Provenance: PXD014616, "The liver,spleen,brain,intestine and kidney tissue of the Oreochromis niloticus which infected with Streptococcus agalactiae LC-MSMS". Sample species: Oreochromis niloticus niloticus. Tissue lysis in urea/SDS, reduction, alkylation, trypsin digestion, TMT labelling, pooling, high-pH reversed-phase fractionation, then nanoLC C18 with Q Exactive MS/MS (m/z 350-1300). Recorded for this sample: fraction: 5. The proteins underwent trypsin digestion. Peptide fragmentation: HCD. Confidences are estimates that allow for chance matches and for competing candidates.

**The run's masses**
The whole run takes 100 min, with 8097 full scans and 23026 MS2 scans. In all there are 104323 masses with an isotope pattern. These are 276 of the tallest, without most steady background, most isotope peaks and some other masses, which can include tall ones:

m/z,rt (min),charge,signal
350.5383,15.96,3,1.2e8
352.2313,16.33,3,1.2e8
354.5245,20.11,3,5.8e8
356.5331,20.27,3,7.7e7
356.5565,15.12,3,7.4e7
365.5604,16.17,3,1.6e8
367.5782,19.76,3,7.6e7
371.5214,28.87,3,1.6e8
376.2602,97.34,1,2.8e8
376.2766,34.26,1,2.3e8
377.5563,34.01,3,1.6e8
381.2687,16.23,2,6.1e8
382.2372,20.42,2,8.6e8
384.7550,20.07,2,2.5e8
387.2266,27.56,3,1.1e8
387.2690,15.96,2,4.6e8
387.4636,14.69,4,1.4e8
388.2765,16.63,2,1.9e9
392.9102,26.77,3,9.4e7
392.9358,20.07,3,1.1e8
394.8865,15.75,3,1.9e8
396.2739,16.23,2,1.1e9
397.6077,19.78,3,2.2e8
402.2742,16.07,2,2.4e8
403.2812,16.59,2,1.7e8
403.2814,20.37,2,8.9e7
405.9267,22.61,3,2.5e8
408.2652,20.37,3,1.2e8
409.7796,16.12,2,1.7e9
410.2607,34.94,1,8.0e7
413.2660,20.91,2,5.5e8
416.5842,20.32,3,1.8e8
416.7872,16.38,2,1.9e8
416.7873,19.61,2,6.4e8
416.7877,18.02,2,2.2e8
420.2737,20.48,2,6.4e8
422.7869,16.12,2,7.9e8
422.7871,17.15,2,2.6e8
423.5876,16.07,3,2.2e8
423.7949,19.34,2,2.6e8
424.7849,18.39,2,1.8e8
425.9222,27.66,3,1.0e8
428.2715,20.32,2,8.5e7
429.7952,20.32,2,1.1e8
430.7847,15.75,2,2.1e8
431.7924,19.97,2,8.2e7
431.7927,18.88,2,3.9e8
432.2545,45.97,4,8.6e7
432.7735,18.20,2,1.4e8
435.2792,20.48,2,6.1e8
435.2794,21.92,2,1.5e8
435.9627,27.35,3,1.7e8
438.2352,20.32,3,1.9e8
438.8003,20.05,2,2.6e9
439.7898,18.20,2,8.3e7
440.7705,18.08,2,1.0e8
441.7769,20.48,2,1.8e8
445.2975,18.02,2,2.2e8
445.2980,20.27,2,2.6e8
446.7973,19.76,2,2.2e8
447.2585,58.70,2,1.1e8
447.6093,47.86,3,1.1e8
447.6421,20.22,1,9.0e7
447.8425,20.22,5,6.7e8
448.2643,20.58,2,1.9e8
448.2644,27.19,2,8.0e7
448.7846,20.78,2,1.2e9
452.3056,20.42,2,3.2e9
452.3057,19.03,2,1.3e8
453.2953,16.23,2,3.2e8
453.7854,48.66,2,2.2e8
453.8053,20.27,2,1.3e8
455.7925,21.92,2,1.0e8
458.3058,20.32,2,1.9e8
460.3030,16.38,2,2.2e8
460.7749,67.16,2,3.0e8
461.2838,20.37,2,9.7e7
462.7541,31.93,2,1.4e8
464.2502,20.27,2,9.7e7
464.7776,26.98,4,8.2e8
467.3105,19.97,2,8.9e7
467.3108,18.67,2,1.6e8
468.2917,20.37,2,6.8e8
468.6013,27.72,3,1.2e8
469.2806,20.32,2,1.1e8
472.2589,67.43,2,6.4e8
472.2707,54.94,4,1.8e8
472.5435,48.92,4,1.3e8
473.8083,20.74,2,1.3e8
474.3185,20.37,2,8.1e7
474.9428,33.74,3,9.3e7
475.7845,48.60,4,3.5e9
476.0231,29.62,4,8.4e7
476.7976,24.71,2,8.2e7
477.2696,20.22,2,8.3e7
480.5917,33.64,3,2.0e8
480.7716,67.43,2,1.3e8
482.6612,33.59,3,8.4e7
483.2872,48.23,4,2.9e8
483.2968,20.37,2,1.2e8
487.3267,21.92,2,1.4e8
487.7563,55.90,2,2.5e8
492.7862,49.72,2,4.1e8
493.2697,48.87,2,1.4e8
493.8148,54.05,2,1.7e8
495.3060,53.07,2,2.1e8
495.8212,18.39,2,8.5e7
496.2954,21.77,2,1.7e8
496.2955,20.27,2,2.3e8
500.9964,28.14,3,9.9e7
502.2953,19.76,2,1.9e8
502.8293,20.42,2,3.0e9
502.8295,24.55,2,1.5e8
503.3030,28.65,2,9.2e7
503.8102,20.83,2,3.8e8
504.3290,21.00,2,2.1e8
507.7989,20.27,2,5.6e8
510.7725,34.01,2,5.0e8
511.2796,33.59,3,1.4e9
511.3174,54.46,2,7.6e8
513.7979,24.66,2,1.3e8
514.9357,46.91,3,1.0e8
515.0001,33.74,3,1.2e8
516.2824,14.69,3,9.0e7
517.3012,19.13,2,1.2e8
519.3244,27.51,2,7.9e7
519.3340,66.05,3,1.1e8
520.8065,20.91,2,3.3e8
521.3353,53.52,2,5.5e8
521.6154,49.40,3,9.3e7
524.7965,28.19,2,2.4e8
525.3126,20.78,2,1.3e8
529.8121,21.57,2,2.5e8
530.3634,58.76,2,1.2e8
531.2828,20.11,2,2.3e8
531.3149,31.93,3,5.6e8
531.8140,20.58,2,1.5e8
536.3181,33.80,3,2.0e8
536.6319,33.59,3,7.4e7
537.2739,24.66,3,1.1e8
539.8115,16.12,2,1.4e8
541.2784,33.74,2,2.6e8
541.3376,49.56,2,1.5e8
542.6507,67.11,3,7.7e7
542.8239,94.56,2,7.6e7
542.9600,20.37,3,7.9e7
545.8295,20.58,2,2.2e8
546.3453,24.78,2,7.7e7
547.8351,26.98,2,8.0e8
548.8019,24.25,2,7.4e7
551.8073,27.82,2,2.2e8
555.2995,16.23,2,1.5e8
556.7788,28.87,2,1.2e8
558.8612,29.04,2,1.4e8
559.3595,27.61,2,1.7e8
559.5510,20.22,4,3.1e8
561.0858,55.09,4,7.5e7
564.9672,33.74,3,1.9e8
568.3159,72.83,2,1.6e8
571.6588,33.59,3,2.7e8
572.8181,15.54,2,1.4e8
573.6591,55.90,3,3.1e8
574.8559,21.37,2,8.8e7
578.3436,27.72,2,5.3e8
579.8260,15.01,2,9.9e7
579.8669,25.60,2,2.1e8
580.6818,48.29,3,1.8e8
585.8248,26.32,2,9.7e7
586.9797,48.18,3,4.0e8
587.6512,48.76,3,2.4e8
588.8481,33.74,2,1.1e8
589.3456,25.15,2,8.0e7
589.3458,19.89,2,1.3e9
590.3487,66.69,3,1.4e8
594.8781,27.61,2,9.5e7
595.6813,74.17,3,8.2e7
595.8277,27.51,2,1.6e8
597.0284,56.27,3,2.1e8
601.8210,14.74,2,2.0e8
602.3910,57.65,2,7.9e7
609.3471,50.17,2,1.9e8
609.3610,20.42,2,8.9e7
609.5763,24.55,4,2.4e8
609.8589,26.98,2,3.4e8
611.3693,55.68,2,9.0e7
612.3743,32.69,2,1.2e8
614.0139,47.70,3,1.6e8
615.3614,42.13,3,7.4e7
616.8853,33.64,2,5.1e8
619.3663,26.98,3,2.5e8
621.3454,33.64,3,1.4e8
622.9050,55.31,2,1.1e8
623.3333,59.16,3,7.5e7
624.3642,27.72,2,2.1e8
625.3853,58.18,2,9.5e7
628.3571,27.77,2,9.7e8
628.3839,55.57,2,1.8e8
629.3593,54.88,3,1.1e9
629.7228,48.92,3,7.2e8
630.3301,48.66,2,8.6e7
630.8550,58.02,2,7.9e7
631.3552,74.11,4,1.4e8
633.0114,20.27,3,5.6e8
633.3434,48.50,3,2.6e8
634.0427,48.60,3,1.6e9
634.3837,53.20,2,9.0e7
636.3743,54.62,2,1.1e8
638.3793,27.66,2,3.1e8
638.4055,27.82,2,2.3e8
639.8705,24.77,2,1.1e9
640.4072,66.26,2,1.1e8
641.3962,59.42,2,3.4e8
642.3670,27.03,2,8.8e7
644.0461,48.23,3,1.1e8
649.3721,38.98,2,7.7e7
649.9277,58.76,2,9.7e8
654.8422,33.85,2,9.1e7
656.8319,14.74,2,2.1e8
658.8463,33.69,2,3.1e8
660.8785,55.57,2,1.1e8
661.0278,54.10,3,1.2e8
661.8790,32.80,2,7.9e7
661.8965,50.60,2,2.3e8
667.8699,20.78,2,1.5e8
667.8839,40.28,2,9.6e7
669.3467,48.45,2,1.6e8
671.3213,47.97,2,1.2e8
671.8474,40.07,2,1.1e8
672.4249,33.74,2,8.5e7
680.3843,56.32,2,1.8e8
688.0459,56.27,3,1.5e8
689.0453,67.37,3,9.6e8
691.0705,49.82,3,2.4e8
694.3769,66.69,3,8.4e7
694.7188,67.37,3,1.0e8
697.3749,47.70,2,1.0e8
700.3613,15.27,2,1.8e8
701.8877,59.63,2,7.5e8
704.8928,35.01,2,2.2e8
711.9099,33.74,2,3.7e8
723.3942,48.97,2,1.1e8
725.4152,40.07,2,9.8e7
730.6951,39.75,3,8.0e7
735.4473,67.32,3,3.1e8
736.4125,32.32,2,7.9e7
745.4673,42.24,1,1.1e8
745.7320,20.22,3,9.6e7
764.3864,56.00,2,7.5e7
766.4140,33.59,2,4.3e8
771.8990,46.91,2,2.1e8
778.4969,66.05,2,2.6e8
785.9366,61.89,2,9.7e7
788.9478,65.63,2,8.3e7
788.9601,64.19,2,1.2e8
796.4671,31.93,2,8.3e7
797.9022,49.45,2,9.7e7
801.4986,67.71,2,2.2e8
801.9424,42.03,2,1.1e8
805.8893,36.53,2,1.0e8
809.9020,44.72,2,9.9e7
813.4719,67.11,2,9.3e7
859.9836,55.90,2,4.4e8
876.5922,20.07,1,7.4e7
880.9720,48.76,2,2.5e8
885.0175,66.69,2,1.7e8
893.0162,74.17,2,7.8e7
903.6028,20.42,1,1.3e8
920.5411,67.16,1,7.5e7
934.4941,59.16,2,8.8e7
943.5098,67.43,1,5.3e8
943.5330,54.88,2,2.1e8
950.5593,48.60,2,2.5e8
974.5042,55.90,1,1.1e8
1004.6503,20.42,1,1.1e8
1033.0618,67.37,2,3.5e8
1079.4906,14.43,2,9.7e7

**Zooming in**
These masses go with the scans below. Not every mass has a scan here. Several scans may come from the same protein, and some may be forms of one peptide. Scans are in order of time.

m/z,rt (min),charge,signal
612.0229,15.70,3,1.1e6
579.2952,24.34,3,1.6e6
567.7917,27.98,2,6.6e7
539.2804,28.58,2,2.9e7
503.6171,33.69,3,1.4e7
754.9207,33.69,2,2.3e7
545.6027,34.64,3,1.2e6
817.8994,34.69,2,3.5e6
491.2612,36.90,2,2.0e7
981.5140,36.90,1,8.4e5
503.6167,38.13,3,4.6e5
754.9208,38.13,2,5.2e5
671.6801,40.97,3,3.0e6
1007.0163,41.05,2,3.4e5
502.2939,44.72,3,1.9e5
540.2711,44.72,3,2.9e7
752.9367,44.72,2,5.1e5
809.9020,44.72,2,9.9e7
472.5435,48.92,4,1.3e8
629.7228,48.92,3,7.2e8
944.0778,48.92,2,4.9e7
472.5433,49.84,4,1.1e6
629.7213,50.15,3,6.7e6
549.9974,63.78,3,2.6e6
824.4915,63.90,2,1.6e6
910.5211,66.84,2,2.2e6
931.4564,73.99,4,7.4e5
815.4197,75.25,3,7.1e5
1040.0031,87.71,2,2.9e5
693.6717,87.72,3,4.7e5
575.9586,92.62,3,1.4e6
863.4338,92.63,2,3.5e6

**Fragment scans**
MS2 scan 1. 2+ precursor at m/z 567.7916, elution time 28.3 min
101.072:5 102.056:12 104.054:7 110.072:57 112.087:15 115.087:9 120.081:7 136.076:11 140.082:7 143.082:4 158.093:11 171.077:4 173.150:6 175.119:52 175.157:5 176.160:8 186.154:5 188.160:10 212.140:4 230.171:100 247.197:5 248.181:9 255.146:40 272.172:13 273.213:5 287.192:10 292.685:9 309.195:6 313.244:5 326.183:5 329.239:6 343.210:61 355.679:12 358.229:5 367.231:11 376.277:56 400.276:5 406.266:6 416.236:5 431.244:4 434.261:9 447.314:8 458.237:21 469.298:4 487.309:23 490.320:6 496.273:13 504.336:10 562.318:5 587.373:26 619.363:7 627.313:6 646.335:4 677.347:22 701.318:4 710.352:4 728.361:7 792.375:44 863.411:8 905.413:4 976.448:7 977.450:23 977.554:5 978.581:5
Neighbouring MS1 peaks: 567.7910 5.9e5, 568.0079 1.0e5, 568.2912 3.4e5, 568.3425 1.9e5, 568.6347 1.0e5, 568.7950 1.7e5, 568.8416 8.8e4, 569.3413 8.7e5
Peptide: [TMT6plex]-GFAGDDAPR (0.99)
Source protein: Actin, beta 2 (actb2, A0A669D472)
What each peak is: whole tag = 230.17; y3+ = 343.21; y1+ = 175.12; b6+ = 792.38; y2-NH3+ = 255.15; b5+ = 677.35; y4+ = 458.24; imm R-NH3 = 112.09; y2+ = 272.17; y1-NH3+ = 158.09; b1+ = 287.19; b2+ = 434.26; b7+ = 863.41; imm F = 120.08; a2+ = 406.27; y3-NH3+ = 326.18; b4+ = 562.32; y7+ = 701.32

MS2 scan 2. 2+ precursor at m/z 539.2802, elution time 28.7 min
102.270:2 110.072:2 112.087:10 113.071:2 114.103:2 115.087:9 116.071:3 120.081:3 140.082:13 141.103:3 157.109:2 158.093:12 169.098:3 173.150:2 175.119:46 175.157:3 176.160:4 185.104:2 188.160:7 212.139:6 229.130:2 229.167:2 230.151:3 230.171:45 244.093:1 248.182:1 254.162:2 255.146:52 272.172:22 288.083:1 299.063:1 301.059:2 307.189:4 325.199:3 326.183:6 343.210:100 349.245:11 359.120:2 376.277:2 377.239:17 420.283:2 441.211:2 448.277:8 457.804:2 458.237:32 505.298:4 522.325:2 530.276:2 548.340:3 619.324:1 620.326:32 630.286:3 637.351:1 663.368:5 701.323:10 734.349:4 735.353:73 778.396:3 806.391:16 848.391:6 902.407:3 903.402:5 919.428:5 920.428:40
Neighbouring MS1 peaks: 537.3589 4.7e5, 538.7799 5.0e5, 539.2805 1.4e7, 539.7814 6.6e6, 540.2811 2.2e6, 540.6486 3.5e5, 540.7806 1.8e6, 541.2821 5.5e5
Relative to scan 1, the neutral mass is about 57.02 Da lighter. The peaks in common include scan 1's y1+, y2+, y3+, y4+ and y7+. Moved by the same mass: scan 1's b2+ to 377.24 (b1+ here), b4+ to 505.30 (b3+ here), b5+ to 620.33 (b4+ here), b6+ to 735.35 (b5+ here), b7+ to 806.39 (b6+ here).
Peptide: [TMT6plex]-FAGDDAPR (0.99)
Source protein: Actin, beta 2 (actb2, A0A669D472)
What each peak is: y3+ = 343.21; b5+ = 735.35; y2-NH3+ = 255.15; y1+ = 175.12; whole tag = 230.17; y4+ = 458.24; b4+ = 620.33; y2+ = 272.17; b1+ = 377.24; b6+ = 806.39; y1-NH3+ = 158.09; a1+ = 349.25; imm R-NH3 = 112.09; y7+ = 701.32; b2+ = 448.28; y3-NH3+ = 326.18; b3+ = 505.30; a6+ = 778.40; imm F = 120.08; y6+ = 630.29; y3-H2O+ = 325.20; AP internal = 169.10; AP-CO internal = 141.10; AGDD internal = 359.12; a2+ = 420.28; prec-H2O++ = 530.28; y4-NH3+ = 441.21; y2-H2O+ = 254.16; y1-H2O+ = 157.11; AGD internal = 244.09; GDD internal = 288.08

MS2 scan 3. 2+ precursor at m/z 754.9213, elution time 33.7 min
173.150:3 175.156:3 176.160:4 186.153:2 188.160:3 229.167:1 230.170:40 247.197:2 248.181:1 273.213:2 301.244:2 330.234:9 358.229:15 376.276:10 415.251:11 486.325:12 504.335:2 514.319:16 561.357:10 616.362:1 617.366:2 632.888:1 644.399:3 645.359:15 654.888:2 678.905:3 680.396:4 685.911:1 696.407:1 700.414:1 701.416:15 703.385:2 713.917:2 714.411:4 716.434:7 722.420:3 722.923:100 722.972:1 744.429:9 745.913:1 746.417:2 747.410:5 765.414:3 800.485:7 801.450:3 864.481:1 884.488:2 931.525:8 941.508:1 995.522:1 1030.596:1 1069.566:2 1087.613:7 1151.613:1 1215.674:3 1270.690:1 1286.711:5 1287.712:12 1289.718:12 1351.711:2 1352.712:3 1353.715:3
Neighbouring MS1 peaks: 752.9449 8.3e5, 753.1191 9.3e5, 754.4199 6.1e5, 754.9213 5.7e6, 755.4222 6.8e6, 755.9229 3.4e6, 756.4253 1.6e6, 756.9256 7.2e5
Peptide: [TMT6plex]-QGVMVGM[Oxidation]GQK[TMT6plex] (0.99)
Source protein: Actin, beta 2 (actb2, A0A669D472)
What each peak is: prec-CH4SO++ = 722.92; whole tag = 230.17; b3+ = 514.32; b1+ = 358.23; y5-CH4SO+ = 701.42; b4+ = 645.36; a3+ = 486.33; b2+ = 415.25; y1+ = 376.28; y3+ = 561.36; a1+ = 330.23; b5+ = 744.43; y7-CH4SO+ = 931.53; a5+ = 716.43; y9-CH4SO+ = 1087.61; y6-CH4SO+ = 800.49; b6+ = 801.45; y5+ = 765.41; a4+ = 617.37; y2+ = 504.34; b7-CH4SO+ = 884.49; b9-CH4SO+ = 1069.57; prec-H2O++ iso1 = 746.42; y9+ = 1151.61; y8-CH4SO+ = 1030.60; y7+ = 995.52; b8-CH4SO+ = 941.51; y6+ = 864.48; prec-H2O++ = 745.91

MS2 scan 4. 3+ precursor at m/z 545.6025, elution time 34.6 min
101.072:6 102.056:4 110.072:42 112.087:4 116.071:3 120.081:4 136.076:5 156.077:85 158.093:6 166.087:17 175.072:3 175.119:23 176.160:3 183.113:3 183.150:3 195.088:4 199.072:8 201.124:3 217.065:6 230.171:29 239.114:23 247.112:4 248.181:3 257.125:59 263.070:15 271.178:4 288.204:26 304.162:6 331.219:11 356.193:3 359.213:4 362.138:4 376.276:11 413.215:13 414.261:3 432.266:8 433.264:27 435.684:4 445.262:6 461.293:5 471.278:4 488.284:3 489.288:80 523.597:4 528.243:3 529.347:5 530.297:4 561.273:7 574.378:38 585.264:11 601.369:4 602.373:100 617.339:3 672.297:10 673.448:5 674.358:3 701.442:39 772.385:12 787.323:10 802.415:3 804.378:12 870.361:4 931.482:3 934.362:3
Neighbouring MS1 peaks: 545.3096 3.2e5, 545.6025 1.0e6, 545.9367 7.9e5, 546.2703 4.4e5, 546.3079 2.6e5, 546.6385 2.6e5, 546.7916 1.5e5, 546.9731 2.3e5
Peptide: [TMT6plex]-TTGIVM[Oxidation]DSGDGVTH (0.99)
Source protein: Actin, beta 2 (actb2, A0A669D472)
What each peak is: b4+ = 602.37; y1+ = 156.08; b3+ = 489.29; y2+ = 257.13; imm H = 110.07; b5+ = 701.44; a4+ = 574.38; whole tag = 230.17; y2-H2O+ = 239.11; M[Oxidation]D internal = 263.07; y4+ = 413.22; y6+ = 585.26; b1+ = 331.22; y7+ = 672.30; y8+ = 787.32; b2+ = 432.27; a3+ = 461.29; a5+ = 673.45; VM[Oxidation] internal = 247.11; b3-H2O+ = 471.28; VM[Oxidation]D internal = 362.14; y9-CH4SO+ = 870.36; y5+ = 528.24; y3+ = 356.19; VT-H2O internal = 183.11; VT internal = 201.12; y9+ = 934.36; b2-H2O+ = 414.26

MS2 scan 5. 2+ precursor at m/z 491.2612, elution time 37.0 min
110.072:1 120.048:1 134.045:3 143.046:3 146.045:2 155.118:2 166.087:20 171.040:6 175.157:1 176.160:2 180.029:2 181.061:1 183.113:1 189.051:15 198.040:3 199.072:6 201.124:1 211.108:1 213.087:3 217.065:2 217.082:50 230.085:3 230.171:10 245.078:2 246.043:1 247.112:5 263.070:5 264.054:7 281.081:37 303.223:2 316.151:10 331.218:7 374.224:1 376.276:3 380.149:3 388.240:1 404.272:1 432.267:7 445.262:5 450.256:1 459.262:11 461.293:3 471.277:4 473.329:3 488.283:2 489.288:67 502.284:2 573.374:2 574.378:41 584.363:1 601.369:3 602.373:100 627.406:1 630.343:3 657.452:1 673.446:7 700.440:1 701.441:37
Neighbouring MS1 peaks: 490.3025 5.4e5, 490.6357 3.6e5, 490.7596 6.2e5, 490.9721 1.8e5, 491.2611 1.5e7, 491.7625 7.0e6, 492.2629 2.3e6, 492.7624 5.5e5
Compared with scan 4, the neutral mass is about 653.28 Da lighter. Shared peaks include that scan's b1+, b2+, b3+, b4+ and b5+. Shifted by that mass: that scan's y8+ to 134.05 (y1+ here), y9+ to 281.08 (y2+ here).
Peptide: [TMT6plex]-TTGIVM[Oxidation]D (0.99)
Source protein: Actin, beta 2 (actb2, A0A669D472)
What each peak is: b4+ = 602.37; b3+ = 489.29; y2-CH4SO+ = 217.08; a4+ = 574.38; y2+ = 281.08; b5+ = 701.44; prec-CH4SO++ = 459.26; y3-CH4SO+ = 316.15; whole tag = 230.17; b1+ = 331.22; b2+ = 432.27; a5+ = 673.45; VM[Oxidation] internal = 247.11; y2-H2O+ = 263.07; b3-H2O+ = 471.28; a3+ = 461.29; y3+ = 380.15; y1+ = 134.05; a1+ = 303.22; a2+ = 404.27; b4-H2O+ = 584.36

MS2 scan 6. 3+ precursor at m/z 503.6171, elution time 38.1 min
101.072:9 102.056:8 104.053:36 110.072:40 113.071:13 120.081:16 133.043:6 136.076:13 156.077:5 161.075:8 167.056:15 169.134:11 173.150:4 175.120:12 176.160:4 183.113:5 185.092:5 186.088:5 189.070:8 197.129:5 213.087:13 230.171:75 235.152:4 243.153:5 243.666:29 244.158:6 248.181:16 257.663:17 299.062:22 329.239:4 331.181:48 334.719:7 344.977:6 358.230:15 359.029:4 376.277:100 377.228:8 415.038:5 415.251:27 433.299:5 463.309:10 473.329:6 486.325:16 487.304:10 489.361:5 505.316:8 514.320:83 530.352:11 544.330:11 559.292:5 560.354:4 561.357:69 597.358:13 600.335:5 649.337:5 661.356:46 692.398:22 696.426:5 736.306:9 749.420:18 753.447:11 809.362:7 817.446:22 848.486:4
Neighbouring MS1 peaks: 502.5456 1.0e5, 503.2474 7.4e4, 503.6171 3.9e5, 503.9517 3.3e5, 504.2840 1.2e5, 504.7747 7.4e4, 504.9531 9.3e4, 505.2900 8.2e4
Same neutral mass as scan 3, at another charge, but 4 min later. A modification may sit on another residue here, which would move the fragments between the two sites. The peaks in common include that scan's b1+, b2+, b3+, y1+ and y3+.
Peptide: [TMT6plex]-QGVM[Oxidation]VGMGQK[TMT6plex] (0.99)
Source protein: Actin, beta 2 (actb2, A0A669D472)
What each peak is: y1+ = 376.28; b3+ = 514.32; whole tag = 230.17; y3+ = 561.36; b4+ = 661.36; imm M = 104.05; b2+ = 415.25; y4+ = 692.40; b6+ = 817.45; y5+ = 749.42; a3+ = 486.33; b1+ = 358.23; b4-CH4SO+ = 597.36; y3-NH3+ = 544.33; b6-CH4SO+ = 753.45; y2-NH3+ = 487.30; imm Q = 101.07; GM-CO internal = 161.08; GM internal = 189.07; y2-NH3++ = 244.16; b5-CH4SO+ = 696.43; GQ internal = 186.09; y6+ = 848.49

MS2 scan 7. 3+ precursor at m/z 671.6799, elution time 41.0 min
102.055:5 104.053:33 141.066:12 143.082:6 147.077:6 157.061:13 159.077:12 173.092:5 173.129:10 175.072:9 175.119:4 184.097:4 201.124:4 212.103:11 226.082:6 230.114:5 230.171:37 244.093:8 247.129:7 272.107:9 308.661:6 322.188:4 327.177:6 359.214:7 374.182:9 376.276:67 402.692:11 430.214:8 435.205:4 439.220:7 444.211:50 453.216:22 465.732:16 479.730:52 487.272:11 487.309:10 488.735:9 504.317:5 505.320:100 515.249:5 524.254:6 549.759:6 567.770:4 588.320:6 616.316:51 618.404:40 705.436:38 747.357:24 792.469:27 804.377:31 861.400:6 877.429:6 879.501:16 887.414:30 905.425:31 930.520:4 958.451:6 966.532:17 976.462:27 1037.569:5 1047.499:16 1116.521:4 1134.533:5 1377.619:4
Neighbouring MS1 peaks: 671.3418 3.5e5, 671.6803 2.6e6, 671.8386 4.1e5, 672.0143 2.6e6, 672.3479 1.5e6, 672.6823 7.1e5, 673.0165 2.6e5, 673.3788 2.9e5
Peptide: [TMT6plex]-EQEMGTAASSSSLEK[TMT6plex] (0.99)
Source protein: Actin, beta 2 (actb2, A0A669D472)
What each peak is: y2+ = 505.32; y1+ = 376.28; b3+ = 616.32; y3+ = 618.40; y4+ = 705.44; whole tag = 230.17; imm M = 104.05; b6+ = 905.43; b5+ = 804.38; b6-H2O+ = 887.41; b7+ = 976.46; y5+ = 792.47; b4+ = 747.36; y7+ = 966.53; b8+ = 1047.50; y6+ = 879.50; SS-H2O internal = 157.06; GT internal = 159.08; GT-H2O internal = 141.07; b2+ = 487.27; GTA-H2O internal = 212.10; SL-CO internal = 173.13; y2-H2O+ = 487.31; SS internal = 175.07; b1+ = 359.21; b7-H2O+ = 958.45; SS-CO internal = 147.08; a6+ = 877.43; a3+ = 588.32; AA internal = 143.08; y8+ = 1037.57; b9+ = 1134.53; imm E = 102.06; TA internal = 173.09; GTA internal = 230.11; b12-H2O+ = 1377.62; b9-H2O+ = 1116.52; SL internal = 201.12

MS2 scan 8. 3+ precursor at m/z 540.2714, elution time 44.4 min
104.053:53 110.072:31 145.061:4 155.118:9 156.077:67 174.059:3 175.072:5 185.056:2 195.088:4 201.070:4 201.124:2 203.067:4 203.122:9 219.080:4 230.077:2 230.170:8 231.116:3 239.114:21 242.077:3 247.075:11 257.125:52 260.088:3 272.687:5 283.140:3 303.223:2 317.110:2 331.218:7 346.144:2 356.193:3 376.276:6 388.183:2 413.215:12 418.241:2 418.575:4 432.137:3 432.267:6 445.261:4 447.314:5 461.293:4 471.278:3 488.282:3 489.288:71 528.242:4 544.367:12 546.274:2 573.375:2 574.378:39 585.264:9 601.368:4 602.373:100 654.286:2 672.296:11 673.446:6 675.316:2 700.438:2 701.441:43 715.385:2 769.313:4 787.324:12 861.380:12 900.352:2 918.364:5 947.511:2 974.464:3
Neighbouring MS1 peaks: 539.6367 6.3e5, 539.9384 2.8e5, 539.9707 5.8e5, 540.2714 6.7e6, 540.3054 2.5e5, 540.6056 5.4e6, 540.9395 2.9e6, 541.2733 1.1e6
Relative to scan 4, the neutral mass is about 15.99 Da lighter. Recurring here: that scan's y1+, y2+, y3+, y4+, y5+, y6+, y7+ and y8+. Moved by the same mass: scan 4's y9+ to 918.36.
Peptide: [TMT6plex]-TTGIVMDSGDGVTH (0.99)
Source protein: Actin, beta 2 (actb2, A0A669D472)
What each peak is: b4+ = 602.37; b3+ = 489.29; y1+ = 156.08; imm M = 104.05; y2+ = 257.13; b5+ = 701.44; a4+ = 574.38; imm H = 110.07; y2-H2O+ = 239.11; y4+ = 413.22; y8+ = 787.32; y7+ = 672.30; MD internal = 247.08; VM-CO internal = 203.12; y6+ = 585.26; whole tag = 230.17; b1+ = 331.22; b2+ = 432.27; a5+ = 673.45; y9+ = 918.36; DS-CO internal = 175.07; MD-CO internal = 219.08; y8-H2O+ = 769.31; DS internal = 203.07; y5+ = 528.24; SG internal = 145.06; a3+ = 461.29; b3-H2O+ = 471.28; y3+ = 356.19; DSG internal = 260.09; DSG-H2O internal = 242.08; VM internal = 231.12; y7-H2O+ = 654.29; VMD internal = 346.14; SGDG internal = 317.11; GDG internal = 230.08; DS-H2O internal = 185.06; VT internal = 201.12; b7+ = 947.51; a1+ = 303.22; y9-H2O+ = 900.35

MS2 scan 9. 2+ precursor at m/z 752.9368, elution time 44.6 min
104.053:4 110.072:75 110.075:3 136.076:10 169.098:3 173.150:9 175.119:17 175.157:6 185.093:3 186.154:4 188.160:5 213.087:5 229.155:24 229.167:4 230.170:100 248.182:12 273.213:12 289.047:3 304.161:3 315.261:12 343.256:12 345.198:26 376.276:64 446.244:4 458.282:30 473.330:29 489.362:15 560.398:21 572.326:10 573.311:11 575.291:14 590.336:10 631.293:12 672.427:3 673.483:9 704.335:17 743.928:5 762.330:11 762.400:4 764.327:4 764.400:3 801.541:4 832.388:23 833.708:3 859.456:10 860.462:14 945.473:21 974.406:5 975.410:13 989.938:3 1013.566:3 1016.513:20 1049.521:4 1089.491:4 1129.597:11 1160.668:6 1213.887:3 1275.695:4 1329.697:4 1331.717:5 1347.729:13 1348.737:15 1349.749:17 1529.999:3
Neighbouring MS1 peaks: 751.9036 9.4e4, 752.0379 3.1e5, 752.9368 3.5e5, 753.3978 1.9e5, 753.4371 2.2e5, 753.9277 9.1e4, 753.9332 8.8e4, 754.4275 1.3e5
Peptide: [TMT6plex]-DTEEQIAIK[TMT6plex] (0.99)
Source protein: IkappaB kinase (IKBKB, A0A669CWU7)
What each peak is: whole tag = 230.17; y1+ = 376.28; b1+ = 345.20; b5+ = 832.39; y3+ = 560.40; b6+ = 945.47; b7+ = 1016.51; b4+ = 704.34; y2+ = 489.36; b3+ = 575.29; b8+ = 1129.60; y8-NH3++ = 572.33; y4+ = 673.48; y8+ = 1160.67; prec-H2O++ = 743.93; b2+ = 446.24; y5+ = 801.54

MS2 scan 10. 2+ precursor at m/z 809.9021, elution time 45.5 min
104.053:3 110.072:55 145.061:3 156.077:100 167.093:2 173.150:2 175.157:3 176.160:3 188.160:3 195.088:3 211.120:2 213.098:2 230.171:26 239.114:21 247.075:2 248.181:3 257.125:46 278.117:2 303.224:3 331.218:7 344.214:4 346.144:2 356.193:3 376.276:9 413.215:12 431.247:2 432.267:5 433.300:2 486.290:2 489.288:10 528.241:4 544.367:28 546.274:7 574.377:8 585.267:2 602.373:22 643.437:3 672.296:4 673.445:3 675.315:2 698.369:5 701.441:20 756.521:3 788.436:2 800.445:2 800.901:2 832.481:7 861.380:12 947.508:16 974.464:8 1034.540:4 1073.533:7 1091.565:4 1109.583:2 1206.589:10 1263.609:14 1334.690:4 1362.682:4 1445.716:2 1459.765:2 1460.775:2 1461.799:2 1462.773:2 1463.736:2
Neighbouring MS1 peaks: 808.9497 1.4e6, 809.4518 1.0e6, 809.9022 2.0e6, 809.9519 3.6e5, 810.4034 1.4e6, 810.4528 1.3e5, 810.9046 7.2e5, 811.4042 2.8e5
Same neutral mass as scan 8, in a different charge state. Recurring here: that scan's b7+, y1+, y2+, y3+, y4+, y5+, y6+ and y7+.
Peptide: [TMT6plex]-TTGIVMDSGDGVTH (0.99)
Source protein: Actin, beta 2 (actb2, A0A669D472)
What each peak is: y1+ = 156.08; imm H = 110.07; y2+ = 257.13; whole tag = 230.17; b4+ = 602.37; y2-H2O+ = 239.11; b5+ = 701.44; b7+ = 947.51; b11+ = 1263.61; y4+ = 413.22; b10+ = 1206.59; b3+ = 489.29; a4+ = 574.38; b6+ = 832.48; b1+ = 331.22; b2+ = 432.27; b9+ = 1091.57; b12+ = 1362.68; y7+ = 672.30; y5+ = 528.24; a12+ = 1334.69; b8+ = 1034.54; imm M = 104.05; SG internal = 145.06; a1+ = 303.22; y3+ = 356.19; a5+ = 673.45; prec-H2O++ = 800.90; b13-H2O+ = 1445.72; b13+ = 1463.74; MD internal = 247.08; y6+ = 585.27; VMD internal = 346.14

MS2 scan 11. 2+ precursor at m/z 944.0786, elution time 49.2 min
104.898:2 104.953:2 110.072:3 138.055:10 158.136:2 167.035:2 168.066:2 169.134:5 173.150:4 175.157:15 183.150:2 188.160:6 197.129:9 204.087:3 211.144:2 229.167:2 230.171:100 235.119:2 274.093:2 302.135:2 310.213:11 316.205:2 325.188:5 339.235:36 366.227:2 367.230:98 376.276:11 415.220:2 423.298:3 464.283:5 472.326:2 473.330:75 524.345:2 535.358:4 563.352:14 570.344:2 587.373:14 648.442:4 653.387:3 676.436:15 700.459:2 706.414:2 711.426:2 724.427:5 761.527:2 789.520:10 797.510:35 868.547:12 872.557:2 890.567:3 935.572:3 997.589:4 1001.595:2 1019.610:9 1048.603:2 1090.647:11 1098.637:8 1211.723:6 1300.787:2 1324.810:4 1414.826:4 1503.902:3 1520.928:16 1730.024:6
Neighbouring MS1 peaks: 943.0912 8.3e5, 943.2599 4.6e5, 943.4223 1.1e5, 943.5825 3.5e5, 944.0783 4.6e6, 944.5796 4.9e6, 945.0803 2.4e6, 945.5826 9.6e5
Peptide: [TMT6plex]-HPVLLTEAPLNPK[TMT6plex] (0.99)
Source protein: Actin, beta 2 (actb2, A0A669D472)
What each peak is: whole tag = 230.17; b1+ = 367.23; y2+ = 473.33; a1+ = 339.24; y5+ = 797.51; y12+ = 1520.93; b4+ = 676.44; y3+ = 587.37; b3+ = 563.35; y6+ = 868.55; y1+ = 376.28; b8+ = 1090.65; PVL internal = 310.21; b5+ = 789.52; PV internal = 197.13; b7+ = 1019.61; y8+ = 1098.64; y9+ = 1211.72; PV-CO internal = 169.13; b2+ = 464.28; PLN internal = 325.19; b11+ = 1414.83; y7+ = 997.59; a3+ = 535.36; y10+ = 1324.81; a4+ = 648.44; prec-NH3++ = 935.57; PVLL internal = 423.30; y12-NH3+ = 1503.90; PVLLTE internal = 653.39; b6+ = 890.57; imm H = 110.07; y3-NH3+ = 570.34; PVLLT internal = 524.35; b6-H2O+ = 872.56; b10+ = 1300.79; PL internal = 211.14; PL-CO internal = 183.15; y4+ = 700.46; LTEA internal = 415.22; b7-H2O+ = 1001.60; TEA internal = 302.14; a5+ = 761.53

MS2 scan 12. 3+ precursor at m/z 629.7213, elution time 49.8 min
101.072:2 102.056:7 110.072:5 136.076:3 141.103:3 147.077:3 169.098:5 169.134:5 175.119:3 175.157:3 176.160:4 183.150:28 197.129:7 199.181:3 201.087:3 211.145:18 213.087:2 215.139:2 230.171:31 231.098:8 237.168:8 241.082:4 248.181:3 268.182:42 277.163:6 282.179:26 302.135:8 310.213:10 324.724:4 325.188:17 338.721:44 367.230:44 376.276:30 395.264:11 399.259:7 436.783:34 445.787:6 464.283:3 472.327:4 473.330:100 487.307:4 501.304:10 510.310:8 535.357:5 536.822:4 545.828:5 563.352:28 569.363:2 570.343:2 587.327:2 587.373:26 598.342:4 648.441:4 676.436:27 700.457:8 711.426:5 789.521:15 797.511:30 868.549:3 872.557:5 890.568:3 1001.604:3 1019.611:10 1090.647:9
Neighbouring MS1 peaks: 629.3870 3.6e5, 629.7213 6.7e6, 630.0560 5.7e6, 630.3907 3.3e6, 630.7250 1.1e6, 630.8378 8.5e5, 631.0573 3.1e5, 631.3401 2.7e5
Same neutral mass as scan 11, in a different charge state. The peaks in common include that scan's b7+, b8+, y1+, y2+, y3+, y4+, y5+ and y6+.
Peptide: [TMT6plex]-HPVLLTEAPLNPK[TMT6plex] (0.99)
Source protein: Actin, beta 2 (actb2, A0A669D472)
What each peak is: y2+ = 473.33; b4++ = 338.72; b1+ = 367.23; b6-H2O++ = 436.78; whole tag = 230.17; y5+ = 797.51; y1+ = 376.28; b3+ = 563.35; PL-CO internal = 183.15; b4+ = 676.44; b3++ = 282.18; y3+ = 587.37; PL internal = 211.15; PLN internal = 325.19; b5+ = 789.52; b5++ = 395.26; PVL internal = 310.21; b7-H2O++ = 501.30; b7+ = 1019.61; b8+ = 1090.65; TE internal = 231.10; b7++ = 510.31; TEA internal = 302.14; y4+ = 700.46; y2++ = 237.17; PV internal = 197.13; y5++ = 399.26; imm E = 102.06; b6++ = 445.79; imm H = 110.07; b8++ = 545.83; PV-CO internal = 169.13; b6-H2O+ = 872.56; a3+ = 535.36; AP internal = 169.10; b8-H2O++ = 536.82; a4+ = 648.44; y6+ = 868.55; b2+ = 464.28; AP-CO internal = 141.10; b7-H2O+ = 1001.60; b6+ = 890.57; EA internal = 201.09; LT internal = 215.14; y3-NH3+ = 570.34; y3-H2O+ = 569.36; TE-H2O internal = 213.09

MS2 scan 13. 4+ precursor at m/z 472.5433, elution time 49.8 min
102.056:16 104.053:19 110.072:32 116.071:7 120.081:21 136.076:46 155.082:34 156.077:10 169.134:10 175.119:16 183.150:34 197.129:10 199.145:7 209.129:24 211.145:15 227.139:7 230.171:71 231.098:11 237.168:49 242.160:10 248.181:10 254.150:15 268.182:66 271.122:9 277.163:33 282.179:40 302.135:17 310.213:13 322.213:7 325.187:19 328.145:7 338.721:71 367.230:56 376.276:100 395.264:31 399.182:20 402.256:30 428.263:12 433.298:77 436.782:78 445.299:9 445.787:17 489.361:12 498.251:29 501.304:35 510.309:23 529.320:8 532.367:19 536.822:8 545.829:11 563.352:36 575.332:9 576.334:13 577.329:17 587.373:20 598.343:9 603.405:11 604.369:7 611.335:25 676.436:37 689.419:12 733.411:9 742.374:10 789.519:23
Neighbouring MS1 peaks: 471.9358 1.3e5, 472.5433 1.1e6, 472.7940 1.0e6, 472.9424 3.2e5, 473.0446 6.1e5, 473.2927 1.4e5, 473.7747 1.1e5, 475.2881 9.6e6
Same neutral mass as scan 11, in a different charge state. Recurring here: that scan's b1+, b3+, b4+, b5+, y1+ and y3+.
Peptide: [TMT6plex]-HPVLLTEAPLNPK[TMT6plex] (0.99)
Source protein: Actin, beta 2 (actb2, A0A669D472)
What each peak is: y1+ = 376.28; b6-H2O++ = 436.78; b4++ = 338.72; whole tag = 230.17; b1+ = 367.23; y2++ = 237.17; b3++ = 282.18; b4+ = 676.44; b3+ = 563.35; b7-H2O++ = 501.30; PL-CO internal = 183.15; imm H = 110.07; b5++ = 395.26; b5+ = 789.52; b7++ = 510.31; y3+ = 587.37; PLN internal = 325.19; TEA internal = 302.14; b6++ = 445.79; imm E = 102.06; PL internal = 211.15; PVL internal = 310.21; b8++ = 545.83; TE internal = 231.10; PV internal = 197.13; PV-CO internal = 169.13; b8-H2O++ = 536.82

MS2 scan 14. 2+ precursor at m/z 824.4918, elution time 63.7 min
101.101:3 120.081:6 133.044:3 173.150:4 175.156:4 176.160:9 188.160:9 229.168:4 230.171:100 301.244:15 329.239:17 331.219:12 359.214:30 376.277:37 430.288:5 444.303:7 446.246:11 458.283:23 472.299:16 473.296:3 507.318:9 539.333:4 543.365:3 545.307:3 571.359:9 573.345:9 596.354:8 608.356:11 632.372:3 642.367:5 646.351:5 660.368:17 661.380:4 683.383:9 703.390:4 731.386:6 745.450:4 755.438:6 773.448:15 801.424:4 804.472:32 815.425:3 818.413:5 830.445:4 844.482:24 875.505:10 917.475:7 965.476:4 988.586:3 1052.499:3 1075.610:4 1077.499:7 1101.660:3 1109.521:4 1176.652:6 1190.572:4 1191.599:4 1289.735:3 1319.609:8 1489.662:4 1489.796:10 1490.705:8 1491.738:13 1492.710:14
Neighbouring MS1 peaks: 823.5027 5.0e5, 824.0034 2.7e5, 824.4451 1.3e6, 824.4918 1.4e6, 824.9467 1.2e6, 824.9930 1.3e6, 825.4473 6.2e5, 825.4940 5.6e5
Peptide: [TMT6plex]-EITSLAPVTMK[TMT6plex] (0.99)
Source protein: a variant or close relative of Actin, beta 2 (actb2, A0A669D472)
What each peak is: y1+ = 376.28; y5+ = 804.47; b1+ = 359.21; b6+ = 844.48; b4+ = 660.37; b2+ = 472.30; b5+ = 773.45; a1+ = 331.22; y3+ = 608.36; y6+ = 875.51; b3+ = 573.35; y2+ = 507.32; a2+ = 444.30; y9+ = 1176.65; b5-H2O+ = 755.44; b4-H2O+ = 642.37; y8+ = 1075.61; y7+ = 988.59; y10+ = 1289.74; a4+ = 632.37
Probable co-eluting peptide: [TMT6plex]-VELC[Carbamidomethyl]SFSGYK[TMT6plex] [z=2] - y2+ = 539.33; b3+ = 571.36; y3+ = 596.35; y4+ = 683.38; b4+ = 731.39; b5+ = 818.41; y5+ = 830.45

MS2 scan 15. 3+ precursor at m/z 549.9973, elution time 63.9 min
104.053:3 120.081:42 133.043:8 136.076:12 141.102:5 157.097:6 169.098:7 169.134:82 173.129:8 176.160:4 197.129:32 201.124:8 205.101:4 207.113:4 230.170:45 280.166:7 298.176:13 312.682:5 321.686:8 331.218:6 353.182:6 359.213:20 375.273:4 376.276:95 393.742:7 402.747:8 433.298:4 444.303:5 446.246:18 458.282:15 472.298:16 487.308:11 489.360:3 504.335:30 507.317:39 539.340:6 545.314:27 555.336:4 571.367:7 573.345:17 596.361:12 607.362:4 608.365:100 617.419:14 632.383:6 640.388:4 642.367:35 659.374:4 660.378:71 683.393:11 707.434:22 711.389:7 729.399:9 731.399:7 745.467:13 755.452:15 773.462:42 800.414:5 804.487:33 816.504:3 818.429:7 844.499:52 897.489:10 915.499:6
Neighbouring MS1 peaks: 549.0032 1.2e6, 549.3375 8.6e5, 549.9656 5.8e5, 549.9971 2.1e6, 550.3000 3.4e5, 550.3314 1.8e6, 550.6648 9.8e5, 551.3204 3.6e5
Same neutral mass as scan 14, at another charge and at about the same time. Recurring here: that scan's b3+, b4+, b5+, b6+, y1+, y2+, y3+ and y5+.
Peptide: [TMT6plex]-EITSLAPVTMK[TMT6plex] (0.99)
Source protein: a variant or close relative of Actin, beta 2 (actb2, A0A669D472)
What each peak is: y3+ = 608.37; y1+ = 376.28; PV-CO internal = 169.13; b4+ = 660.38; b6+ = 844.50; whole tag = 230.17; b5+ = 773.46; y2+ = 507.32; b4-H2O+ = 642.37; y5+ = 804.49; PV internal = 197.13; y4+ = 707.43; b1+ = 359.21; b3+ = 573.35; b2+ = 472.30; b5-H2O+ = 755.45; a5+ = 745.47; PVT internal = 298.18; SL-CO internal = 173.13; y5++ = 402.75; SL internal = 201.12; y5-H2O++ = 393.74; PVT-H2O internal = 280.17; AP internal = 169.10; a1+ = 331.22; a4+ = 632.38; AP-CO internal = 141.10; a2+ = 444.30; b3-H2O+ = 555.34; imm M = 104.05; a6+ = 816.50

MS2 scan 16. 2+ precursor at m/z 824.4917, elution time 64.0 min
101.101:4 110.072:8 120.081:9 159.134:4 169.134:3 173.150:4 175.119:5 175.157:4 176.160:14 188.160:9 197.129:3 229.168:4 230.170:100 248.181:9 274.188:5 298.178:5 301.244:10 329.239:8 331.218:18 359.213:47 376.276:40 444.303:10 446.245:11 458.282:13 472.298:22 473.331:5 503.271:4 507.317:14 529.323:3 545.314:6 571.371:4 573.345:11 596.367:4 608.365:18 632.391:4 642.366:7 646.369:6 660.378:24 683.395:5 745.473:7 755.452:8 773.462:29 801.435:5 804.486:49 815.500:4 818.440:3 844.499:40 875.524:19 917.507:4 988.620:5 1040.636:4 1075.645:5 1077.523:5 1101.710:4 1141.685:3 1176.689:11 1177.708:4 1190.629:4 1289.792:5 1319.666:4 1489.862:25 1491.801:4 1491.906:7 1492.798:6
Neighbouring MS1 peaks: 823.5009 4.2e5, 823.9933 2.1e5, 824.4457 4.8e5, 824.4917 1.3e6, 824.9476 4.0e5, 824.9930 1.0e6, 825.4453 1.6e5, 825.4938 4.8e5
Same precursor as scan 14 and at about the same time. Shared peaks include scan 14's b4+, b5+, b6+, y1+, y2+, y3+, y5+ and y6+.
Peptide: [TMT6plex]-EITSLAPVTMK[TMT6plex] (0.99)
Source protein: a variant or close relative of Actin, beta 2 (actb2, A0A669D472)
What each peak is: whole tag = 230.17; y5+ = 804.49; b1+ = 359.21; y1+ = 376.28; b6+ = 844.50; b5+ = 773.46; b4+ = 660.38; b2+ = 472.30; y6+ = 875.52; y3+ = 608.37; a1+ = 331.22; y2+ = 507.32; y9+ = 1176.69; b3+ = 573.35; a2+ = 444.30; b5-H2O+ = 755.45; a5+ = 745.47; b4-H2O+ = 642.37; y8+ = 1075.65; PVT internal = 298.18; PV-CO internal = 169.13; y8-H2O++ = 529.32; PV internal = 197.13

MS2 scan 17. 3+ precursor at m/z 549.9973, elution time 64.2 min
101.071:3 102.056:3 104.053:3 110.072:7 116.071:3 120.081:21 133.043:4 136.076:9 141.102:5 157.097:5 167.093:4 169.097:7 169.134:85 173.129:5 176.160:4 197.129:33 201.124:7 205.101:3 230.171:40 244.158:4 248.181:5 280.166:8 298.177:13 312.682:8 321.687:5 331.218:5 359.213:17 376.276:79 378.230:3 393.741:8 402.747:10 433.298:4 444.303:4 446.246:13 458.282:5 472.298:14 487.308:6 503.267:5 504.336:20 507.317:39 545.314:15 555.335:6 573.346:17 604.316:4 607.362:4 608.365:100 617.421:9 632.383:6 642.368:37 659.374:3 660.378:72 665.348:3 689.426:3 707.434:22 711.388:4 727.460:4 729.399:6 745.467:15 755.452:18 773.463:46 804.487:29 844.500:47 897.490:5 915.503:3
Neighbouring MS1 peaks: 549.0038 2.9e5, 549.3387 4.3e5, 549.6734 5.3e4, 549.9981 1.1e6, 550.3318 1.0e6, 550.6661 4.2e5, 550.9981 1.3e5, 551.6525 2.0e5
Same precursor as scan 15 and at about the same time. The peaks in common include that scan's b5+, b6+, y1+, y2+, y3+, y4+, y5+ and y5++.
Peptide: [TMT6plex]-EITSLAPVTMK[TMT6plex] (0.99)
Source protein: a variant or close relative of Actin, beta 2 (actb2, A0A669D472)
What each peak is: y3+ = 608.37; PV-CO internal = 169.13; y1+ = 376.28; b4+ = 660.38; b6+ = 844.50; b5+ = 773.46; whole tag = 230.17; y2+ = 507.32; b4-H2O+ = 642.37; PV internal = 197.13; y5+ = 804.49; y4+ = 707.43; b5-H2O+ = 755.45; b3+ = 573.35; b1+ = 359.21; a5+ = 745.47; b2+ = 472.30; PVT internal = 298.18; y5++ = 402.75; y5-H2O++ = 393.74; PVT-H2O internal = 280.17; AP internal = 169.10; SL internal = 201.12; b3-H2O+ = 555.34; a4+ = 632.38; SL-CO internal = 173.13; AP-CO internal = 141.10; a1+ = 331.22; a2+ = 444.30; y4-H2O+ = 689.43; imm E = 102.06; imm M = 104.05

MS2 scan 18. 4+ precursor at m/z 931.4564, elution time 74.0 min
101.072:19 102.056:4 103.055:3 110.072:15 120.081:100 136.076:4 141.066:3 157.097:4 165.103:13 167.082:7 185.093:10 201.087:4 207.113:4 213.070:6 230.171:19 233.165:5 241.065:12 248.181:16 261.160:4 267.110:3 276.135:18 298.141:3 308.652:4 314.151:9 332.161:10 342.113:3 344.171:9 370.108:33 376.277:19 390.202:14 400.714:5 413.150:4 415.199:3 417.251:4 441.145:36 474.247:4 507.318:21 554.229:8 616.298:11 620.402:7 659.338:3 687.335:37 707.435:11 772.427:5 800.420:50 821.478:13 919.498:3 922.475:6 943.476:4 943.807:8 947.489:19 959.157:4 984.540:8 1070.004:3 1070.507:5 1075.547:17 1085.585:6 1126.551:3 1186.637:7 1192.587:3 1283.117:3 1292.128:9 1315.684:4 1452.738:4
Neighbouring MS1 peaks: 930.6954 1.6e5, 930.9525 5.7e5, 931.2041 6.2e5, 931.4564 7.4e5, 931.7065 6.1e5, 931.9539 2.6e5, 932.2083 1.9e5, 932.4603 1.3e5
Peptide: [TMT6plex]-C[Carbamidomethyl]PEALFQPSFLGM[Oxidation]ESC[Carbamidomethyl]GIHETTYNSIMK[TMT6plex] selected as M+1 (0.70); [TMT6plex]-C[Carbamidomethyl]PEALFQP[Oxidation]SFLGMESC[Carbamidomethyl]GIHETTYNSIMK[TMT6plex] selected as M+1 (0.25)
Source protein: Actin, beta 2 (actb2, A0A669D472)
What each peak is under the best match: imm F = 120.08; b5+ = 800.42; b4+ = 687.34; y2+ = 507.32; b6+ = 947.49; whole tag = 230.17; y1+ = 376.28; imm Q = 101.07; FQ internal = 276.14; b7+ = 1075.55; imm H = 110.07; b1+ = 390.20; y5+ = 821.48; b3+ = 616.30; y4+ = 707.44; PS internal = 185.09; PSF internal = 332.16; PSF-H2O internal = 314.15; y6+ = 984.54; y3+ = 620.40; PS-H2O internal = 167.08; y8+ = 1186.64; y7+ = 1085.59; LF-CO internal = 233.17; a5+ = 772.43; y10+ = 1452.74; PS-CO internal = 157.10; imm E = 102.06; imm Y = 136.08; y9+ = 1315.68; EA internal = 201.09; LF internal = 261.16; a4+ = 659.34; HE internal = 267.11; a6+ = 919.50; PEA internal = 298.14

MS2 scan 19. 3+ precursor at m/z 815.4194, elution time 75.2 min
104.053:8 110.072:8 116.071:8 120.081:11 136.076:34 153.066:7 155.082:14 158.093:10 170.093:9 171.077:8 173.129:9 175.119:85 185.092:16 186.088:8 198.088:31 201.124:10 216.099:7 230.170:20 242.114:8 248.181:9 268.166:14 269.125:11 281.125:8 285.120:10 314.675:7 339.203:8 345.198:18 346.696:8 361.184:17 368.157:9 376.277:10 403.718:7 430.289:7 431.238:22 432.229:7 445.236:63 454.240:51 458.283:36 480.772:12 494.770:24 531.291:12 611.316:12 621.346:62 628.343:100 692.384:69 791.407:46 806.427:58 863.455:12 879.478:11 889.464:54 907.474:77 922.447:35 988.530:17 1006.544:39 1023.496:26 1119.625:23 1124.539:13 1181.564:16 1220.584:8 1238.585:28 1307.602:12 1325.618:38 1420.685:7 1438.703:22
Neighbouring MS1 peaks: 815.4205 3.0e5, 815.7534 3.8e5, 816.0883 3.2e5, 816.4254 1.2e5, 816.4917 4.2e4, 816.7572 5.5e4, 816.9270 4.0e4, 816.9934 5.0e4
Peptide: none found

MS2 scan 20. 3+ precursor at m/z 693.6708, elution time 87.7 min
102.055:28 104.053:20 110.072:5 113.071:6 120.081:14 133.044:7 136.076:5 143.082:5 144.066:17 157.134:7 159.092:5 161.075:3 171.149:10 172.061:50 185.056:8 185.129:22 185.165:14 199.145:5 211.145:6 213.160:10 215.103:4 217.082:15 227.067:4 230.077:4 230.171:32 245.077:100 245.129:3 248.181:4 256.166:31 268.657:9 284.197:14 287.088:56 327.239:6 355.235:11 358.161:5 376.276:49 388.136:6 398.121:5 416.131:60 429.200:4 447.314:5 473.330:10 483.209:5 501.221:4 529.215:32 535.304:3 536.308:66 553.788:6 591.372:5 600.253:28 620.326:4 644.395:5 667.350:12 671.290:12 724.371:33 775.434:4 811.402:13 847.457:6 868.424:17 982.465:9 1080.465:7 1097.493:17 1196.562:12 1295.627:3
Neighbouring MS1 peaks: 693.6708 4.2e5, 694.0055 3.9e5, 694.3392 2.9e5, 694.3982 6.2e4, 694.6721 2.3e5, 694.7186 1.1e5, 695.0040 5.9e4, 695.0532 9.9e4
Peptide: [Acetyl]-EDEIAALVVDNGSGMC[Carbamidomethyl]K[TMT6plex] (0.99)
Source protein: a variant or close relative of Actin, beta 2 (actb2, A0A669D472)
What each peak is: DE internal = 245.08; y2+ = 536.31; b3+ = 416.13; b2+ = 287.09; b1+ = 172.06; y1+ = 376.28; y4+ = 724.37; whole tag = 230.17; b4+ = 529.22; IAA internal = 256.17; b5+ = 600.25; imm E = 102.06; IA internal = 185.13; imm M = 104.05; a1+ = 144.07; y8+ = 1097.49; y6+ = 868.42; DE-CO internal = 217.08; ALV internal = 284.20; LV-CO internal = 185.17; y5+ = 811.40; y3+ = 667.35; b6+ = 671.29; y9+ = 1196.56; AALV internal = 355.24; VV-CO internal = 171.15; LV internal = 213.16; y7+ = 982.47; y2++ = 268.66; IA-CO internal = 157.13; imm C(cam) = 133.04; y8-NH3+ = 1080.47; a3+ = 388.14; DEI internal = 358.16; VV internal = 199.15; AA internal = 143.08; b3-H2O+ = 398.12; DE-H2O internal = 227.07; a4+ = 501.22; VD internal = 215.10; DEIA internal = 429.20; DN internal = 230.08; y10+ = 1295.63

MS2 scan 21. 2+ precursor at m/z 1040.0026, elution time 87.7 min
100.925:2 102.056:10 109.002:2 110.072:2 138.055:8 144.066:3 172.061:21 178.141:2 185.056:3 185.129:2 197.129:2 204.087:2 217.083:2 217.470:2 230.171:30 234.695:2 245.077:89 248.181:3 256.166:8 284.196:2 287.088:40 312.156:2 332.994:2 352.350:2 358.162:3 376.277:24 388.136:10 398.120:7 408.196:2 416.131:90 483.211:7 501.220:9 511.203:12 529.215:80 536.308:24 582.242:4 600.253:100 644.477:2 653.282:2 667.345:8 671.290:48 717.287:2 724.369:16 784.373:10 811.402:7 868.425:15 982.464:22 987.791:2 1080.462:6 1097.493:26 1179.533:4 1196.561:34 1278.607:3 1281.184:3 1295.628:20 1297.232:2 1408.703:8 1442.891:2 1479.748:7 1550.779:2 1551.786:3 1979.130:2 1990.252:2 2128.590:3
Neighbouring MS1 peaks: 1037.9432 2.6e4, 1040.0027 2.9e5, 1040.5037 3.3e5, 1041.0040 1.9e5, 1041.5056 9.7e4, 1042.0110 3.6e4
The same neutral mass as scan 20, in a different charge state and at about the same time. Recurring here: scan 20's y3+, y4+, y5+, y6+, y7+, y8+, y9+ and y10+.
Peptide: [Acetyl]-EDEIAALVVDNGSGMC[Carbamidomethyl]K[TMT6plex] (0.99)
Source protein: a variant or close relative of Actin, beta 2 (actb2, A0A669D472)
What each peak is: b5+ = 600.25; b3+ = 416.13; DE internal = 245.08; b4+ = 529.22; b6+ = 671.29; b2+ = 287.09; y9+ = 1196.56; whole tag = 230.17; y8+ = 1097.49; y2+ = 536.31; y1+ = 376.28; y7+ = 982.46; b1+ = 172.06; y10+ = 1295.63; y4+ = 724.37; y6+ = 868.43; b4-H2O+ = 511.20; b7+ = 784.37; a3+ = 388.14; imm E = 102.06; a4+ = 501.22; y11+ = 1408.70; IAA internal = 256.17; y3+ = 667.35; y12+ = 1479.75; y5+ = 811.40; b3-H2O+ = 398.12; y8-NH3+ = 1080.46; y9-NH3+ = 1179.53; b5-H2O+ = 582.24; y13+ iso1 = 1551.79; DEI internal = 358.16; y10-NH3+ = 1278.61; a1+ = 144.07; b6-H2O+ = 653.28; y13+ = 1550.78; IA internal = 185.13; DE-CO internal = 217.08; ALV internal = 284.20

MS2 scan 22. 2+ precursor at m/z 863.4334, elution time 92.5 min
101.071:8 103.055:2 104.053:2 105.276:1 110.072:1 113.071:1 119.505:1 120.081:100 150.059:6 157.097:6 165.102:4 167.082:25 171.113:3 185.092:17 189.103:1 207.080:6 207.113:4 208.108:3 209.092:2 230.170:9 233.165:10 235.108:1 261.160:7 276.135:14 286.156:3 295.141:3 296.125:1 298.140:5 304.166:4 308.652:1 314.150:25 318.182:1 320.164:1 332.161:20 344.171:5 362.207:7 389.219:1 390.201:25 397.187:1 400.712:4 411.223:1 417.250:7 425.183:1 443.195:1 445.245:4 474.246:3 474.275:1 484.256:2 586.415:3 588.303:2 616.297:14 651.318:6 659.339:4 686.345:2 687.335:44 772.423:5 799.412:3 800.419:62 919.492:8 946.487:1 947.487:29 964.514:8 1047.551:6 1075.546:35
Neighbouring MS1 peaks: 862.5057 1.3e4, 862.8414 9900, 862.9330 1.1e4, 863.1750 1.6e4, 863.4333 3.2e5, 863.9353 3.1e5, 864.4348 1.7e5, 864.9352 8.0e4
Peptide: [TMT6plex]-C[Carbamidomethyl]PEALFQPSFIGM (0.50); [TMT6plex]-C[Carbamidomethyl]PEALFQPSFLGM (0.50)
Source protein: Actin, beta 2 (actb2, A0A669D472)
What each peak is under the best match: imm F = 120.08; b5+ = 800.42; b4+ = 687.34; b7+ = 1075.55; b6+ = 947.49; b1+ = 390.20; PSF-H2O internal = 314.15; PS-H2O internal = 167.08; PSF internal = 332.16; PS internal = 185.09; FQ internal = 276.14; b3+ = 616.30; LF-CO internal = 233.17; whole tag = 230.17; imm Q = 101.07; a6+ = 919.49; a1+ = 362.21; LF internal = 261.16; PS-CO internal = 157.10; a7+ = 1047.55; y1+ = 150.06; y6+ = 651.32; y2+ = 207.08; PEA internal = 298.14; a5+ = 772.42; a4+ = 659.34; SF-CO internal = 207.11; PSFI internal = 445.25; IG internal = 171.11; a3+ = 588.30; imm M = 104.05; FIG internal = 318.18; SF internal = 235.11; y3+ = 320.16; PEAL internal = 411.22; LFQ internal = 389.22

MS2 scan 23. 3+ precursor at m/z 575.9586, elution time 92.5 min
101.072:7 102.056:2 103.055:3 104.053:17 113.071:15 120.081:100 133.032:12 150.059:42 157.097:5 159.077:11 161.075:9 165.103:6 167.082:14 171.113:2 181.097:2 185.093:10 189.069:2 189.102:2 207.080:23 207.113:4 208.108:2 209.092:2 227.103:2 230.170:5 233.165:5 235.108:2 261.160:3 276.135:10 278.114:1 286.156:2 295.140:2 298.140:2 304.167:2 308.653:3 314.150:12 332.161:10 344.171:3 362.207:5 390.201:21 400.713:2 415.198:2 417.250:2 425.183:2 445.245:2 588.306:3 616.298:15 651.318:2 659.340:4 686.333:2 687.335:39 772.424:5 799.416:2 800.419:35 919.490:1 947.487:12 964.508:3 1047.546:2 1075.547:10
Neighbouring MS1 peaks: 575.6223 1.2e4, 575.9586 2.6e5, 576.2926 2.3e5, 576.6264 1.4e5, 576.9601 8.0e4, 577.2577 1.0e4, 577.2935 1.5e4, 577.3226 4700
Peptide: [TMT6plex]-C[Carbamidomethyl]PEALFQPSFIGM (0.50); [TMT6plex]-C[Carbamidomethyl]PEALFQPSFLGM (0.50)
Source protein: Actin, beta 2 (actb2, A0A669D472)
What each peak is under the best match: imm F = 120.08; y1+ = 150.06; b4+ = 687.34; b5+ = 800.42; y2+ = 207.08; b1+ = 390.20; imm M = 104.05; b3+ = 616.30; PS-H2O internal = 167.08; b6+ = 947.49; PSF-H2O internal = 314.15; PS internal = 185.09; FQ internal = 276.14; b7+ = 1075.55; PSF internal = 332.16; imm Q = 101.07; PS-CO internal = 157.10; a1+ = 362.21; a5+ = 772.42; LF-CO internal = 233.17; whole tag = 230.17; a4+ = 659.34; SF-CO internal = 207.11; LF internal = 261.16; a3+ = 588.31; SF internal = 235.11; PE-H2O internal = 209.09; y6+ = 651.32; a7+ = 1047.55; PE internal = 227.10; IG internal = 171.11; PEA internal = 298.14; imm E = 102.06; PSFI internal = 445.25; y2-H2O+ = 189.07; a6+ = 919.49

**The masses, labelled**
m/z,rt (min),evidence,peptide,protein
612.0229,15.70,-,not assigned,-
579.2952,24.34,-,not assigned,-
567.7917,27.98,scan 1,[TMT6plex]-GFAGDDAPR,actb2
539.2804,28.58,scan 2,[TMT6plex]-FAGDDAPR,actb2
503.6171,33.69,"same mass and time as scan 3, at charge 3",[TMT6plex]-QGVMVGM[Oxidation]GQK[TMT6plex],actb2
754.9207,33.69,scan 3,[TMT6plex]-QGVMVGM[Oxidation]GQK[TMT6plex],actb2
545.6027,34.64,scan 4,[TMT6plex]-TTGIVM[Oxidation]DSGDGVTH,actb2
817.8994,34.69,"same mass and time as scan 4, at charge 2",[TMT6plex]-TTGIVM[Oxidation]DSGDGVTH,actb2
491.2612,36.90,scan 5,[TMT6plex]-TTGIVM[Oxidation]D,actb2
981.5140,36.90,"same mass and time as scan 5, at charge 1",[TMT6plex]-TTGIVM[Oxidation]D,actb2
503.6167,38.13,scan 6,[TMT6plex]-QGVM[Oxidation]VGMGQK[TMT6plex],actb2
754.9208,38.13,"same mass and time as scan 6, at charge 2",[TMT6plex]-QGVM[Oxidation]VGMGQK[TMT6plex],actb2
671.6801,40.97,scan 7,[TMT6plex]-EQEMGTAASSSSLEK[TMT6plex],actb2
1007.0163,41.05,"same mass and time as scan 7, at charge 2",[TMT6plex]-EQEMGTAASSSSLEK[TMT6plex],actb2
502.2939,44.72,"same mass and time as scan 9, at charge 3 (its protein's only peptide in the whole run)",[TMT6plex]-DTEEQIAIK[TMT6plex],IKBKB (rests on one peptide)
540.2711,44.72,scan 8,[TMT6plex]-TTGIVMDSGDGVTH,actb2
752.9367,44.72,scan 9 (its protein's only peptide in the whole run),[TMT6plex]-DTEEQIAIK[TMT6plex],IKBKB (rests on one peptide)
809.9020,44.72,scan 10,[TMT6plex]-TTGIVMDSGDGVTH,actb2
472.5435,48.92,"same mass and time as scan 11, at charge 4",[TMT6plex]-HPVLLTEAPLNPK[TMT6plex],actb2
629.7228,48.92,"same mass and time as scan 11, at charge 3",[TMT6plex]-HPVLLTEAPLNPK[TMT6plex],actb2
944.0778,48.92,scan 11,[TMT6plex]-HPVLLTEAPLNPK[TMT6plex],actb2
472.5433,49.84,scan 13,[TMT6plex]-HPVLLTEAPLNPK[TMT6plex],actb2
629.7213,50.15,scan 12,[TMT6plex]-HPVLLTEAPLNPK[TMT6plex],actb2
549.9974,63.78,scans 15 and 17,[TMT6plex]-EITSLAPVTMK[TMT6plex],a variant or close relative of actb2
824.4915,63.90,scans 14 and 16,[TMT6plex]-EITSLAPVTMK[TMT6plex],a variant or close relative of actb2
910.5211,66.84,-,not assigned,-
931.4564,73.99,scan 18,[TMT6plex]-C[Carbamidomethyl]PEALFQPSFLGM[Oxidation]ESC[Carbamidomethyl]GIHETTYNSIMK[TMT6plex] selected as M+1 (site uncertain),actb2
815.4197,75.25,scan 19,not assigned,-
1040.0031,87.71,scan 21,[Acetyl]-EDEIAALVVDNGSGMC[Carbamidomethyl]K[TMT6plex],a variant or close relative of actb2
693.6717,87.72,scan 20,[Acetyl]-EDEIAALVVDNGSGMC[Carbamidomethyl]K[TMT6plex],a variant or close relative of actb2
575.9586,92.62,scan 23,[TMT6plex]-C[Carbamidomethyl]PEALFQPSFIGM (I or L uncertain),actb2
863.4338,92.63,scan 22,[TMT6plex]-C[Carbamidomethyl]PEALFQPSFIGM (I or L uncertain),actb2

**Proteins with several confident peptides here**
- Scans 1, 2, 3, 4, 5, 6, 7, 8, 10, 11, 12, 13, 14, 15, 16, 17, 18, 20, 21, 22 and 23: 11 peptides of Actin, beta 2 (actb2, A0A669D472) or of its close relatives.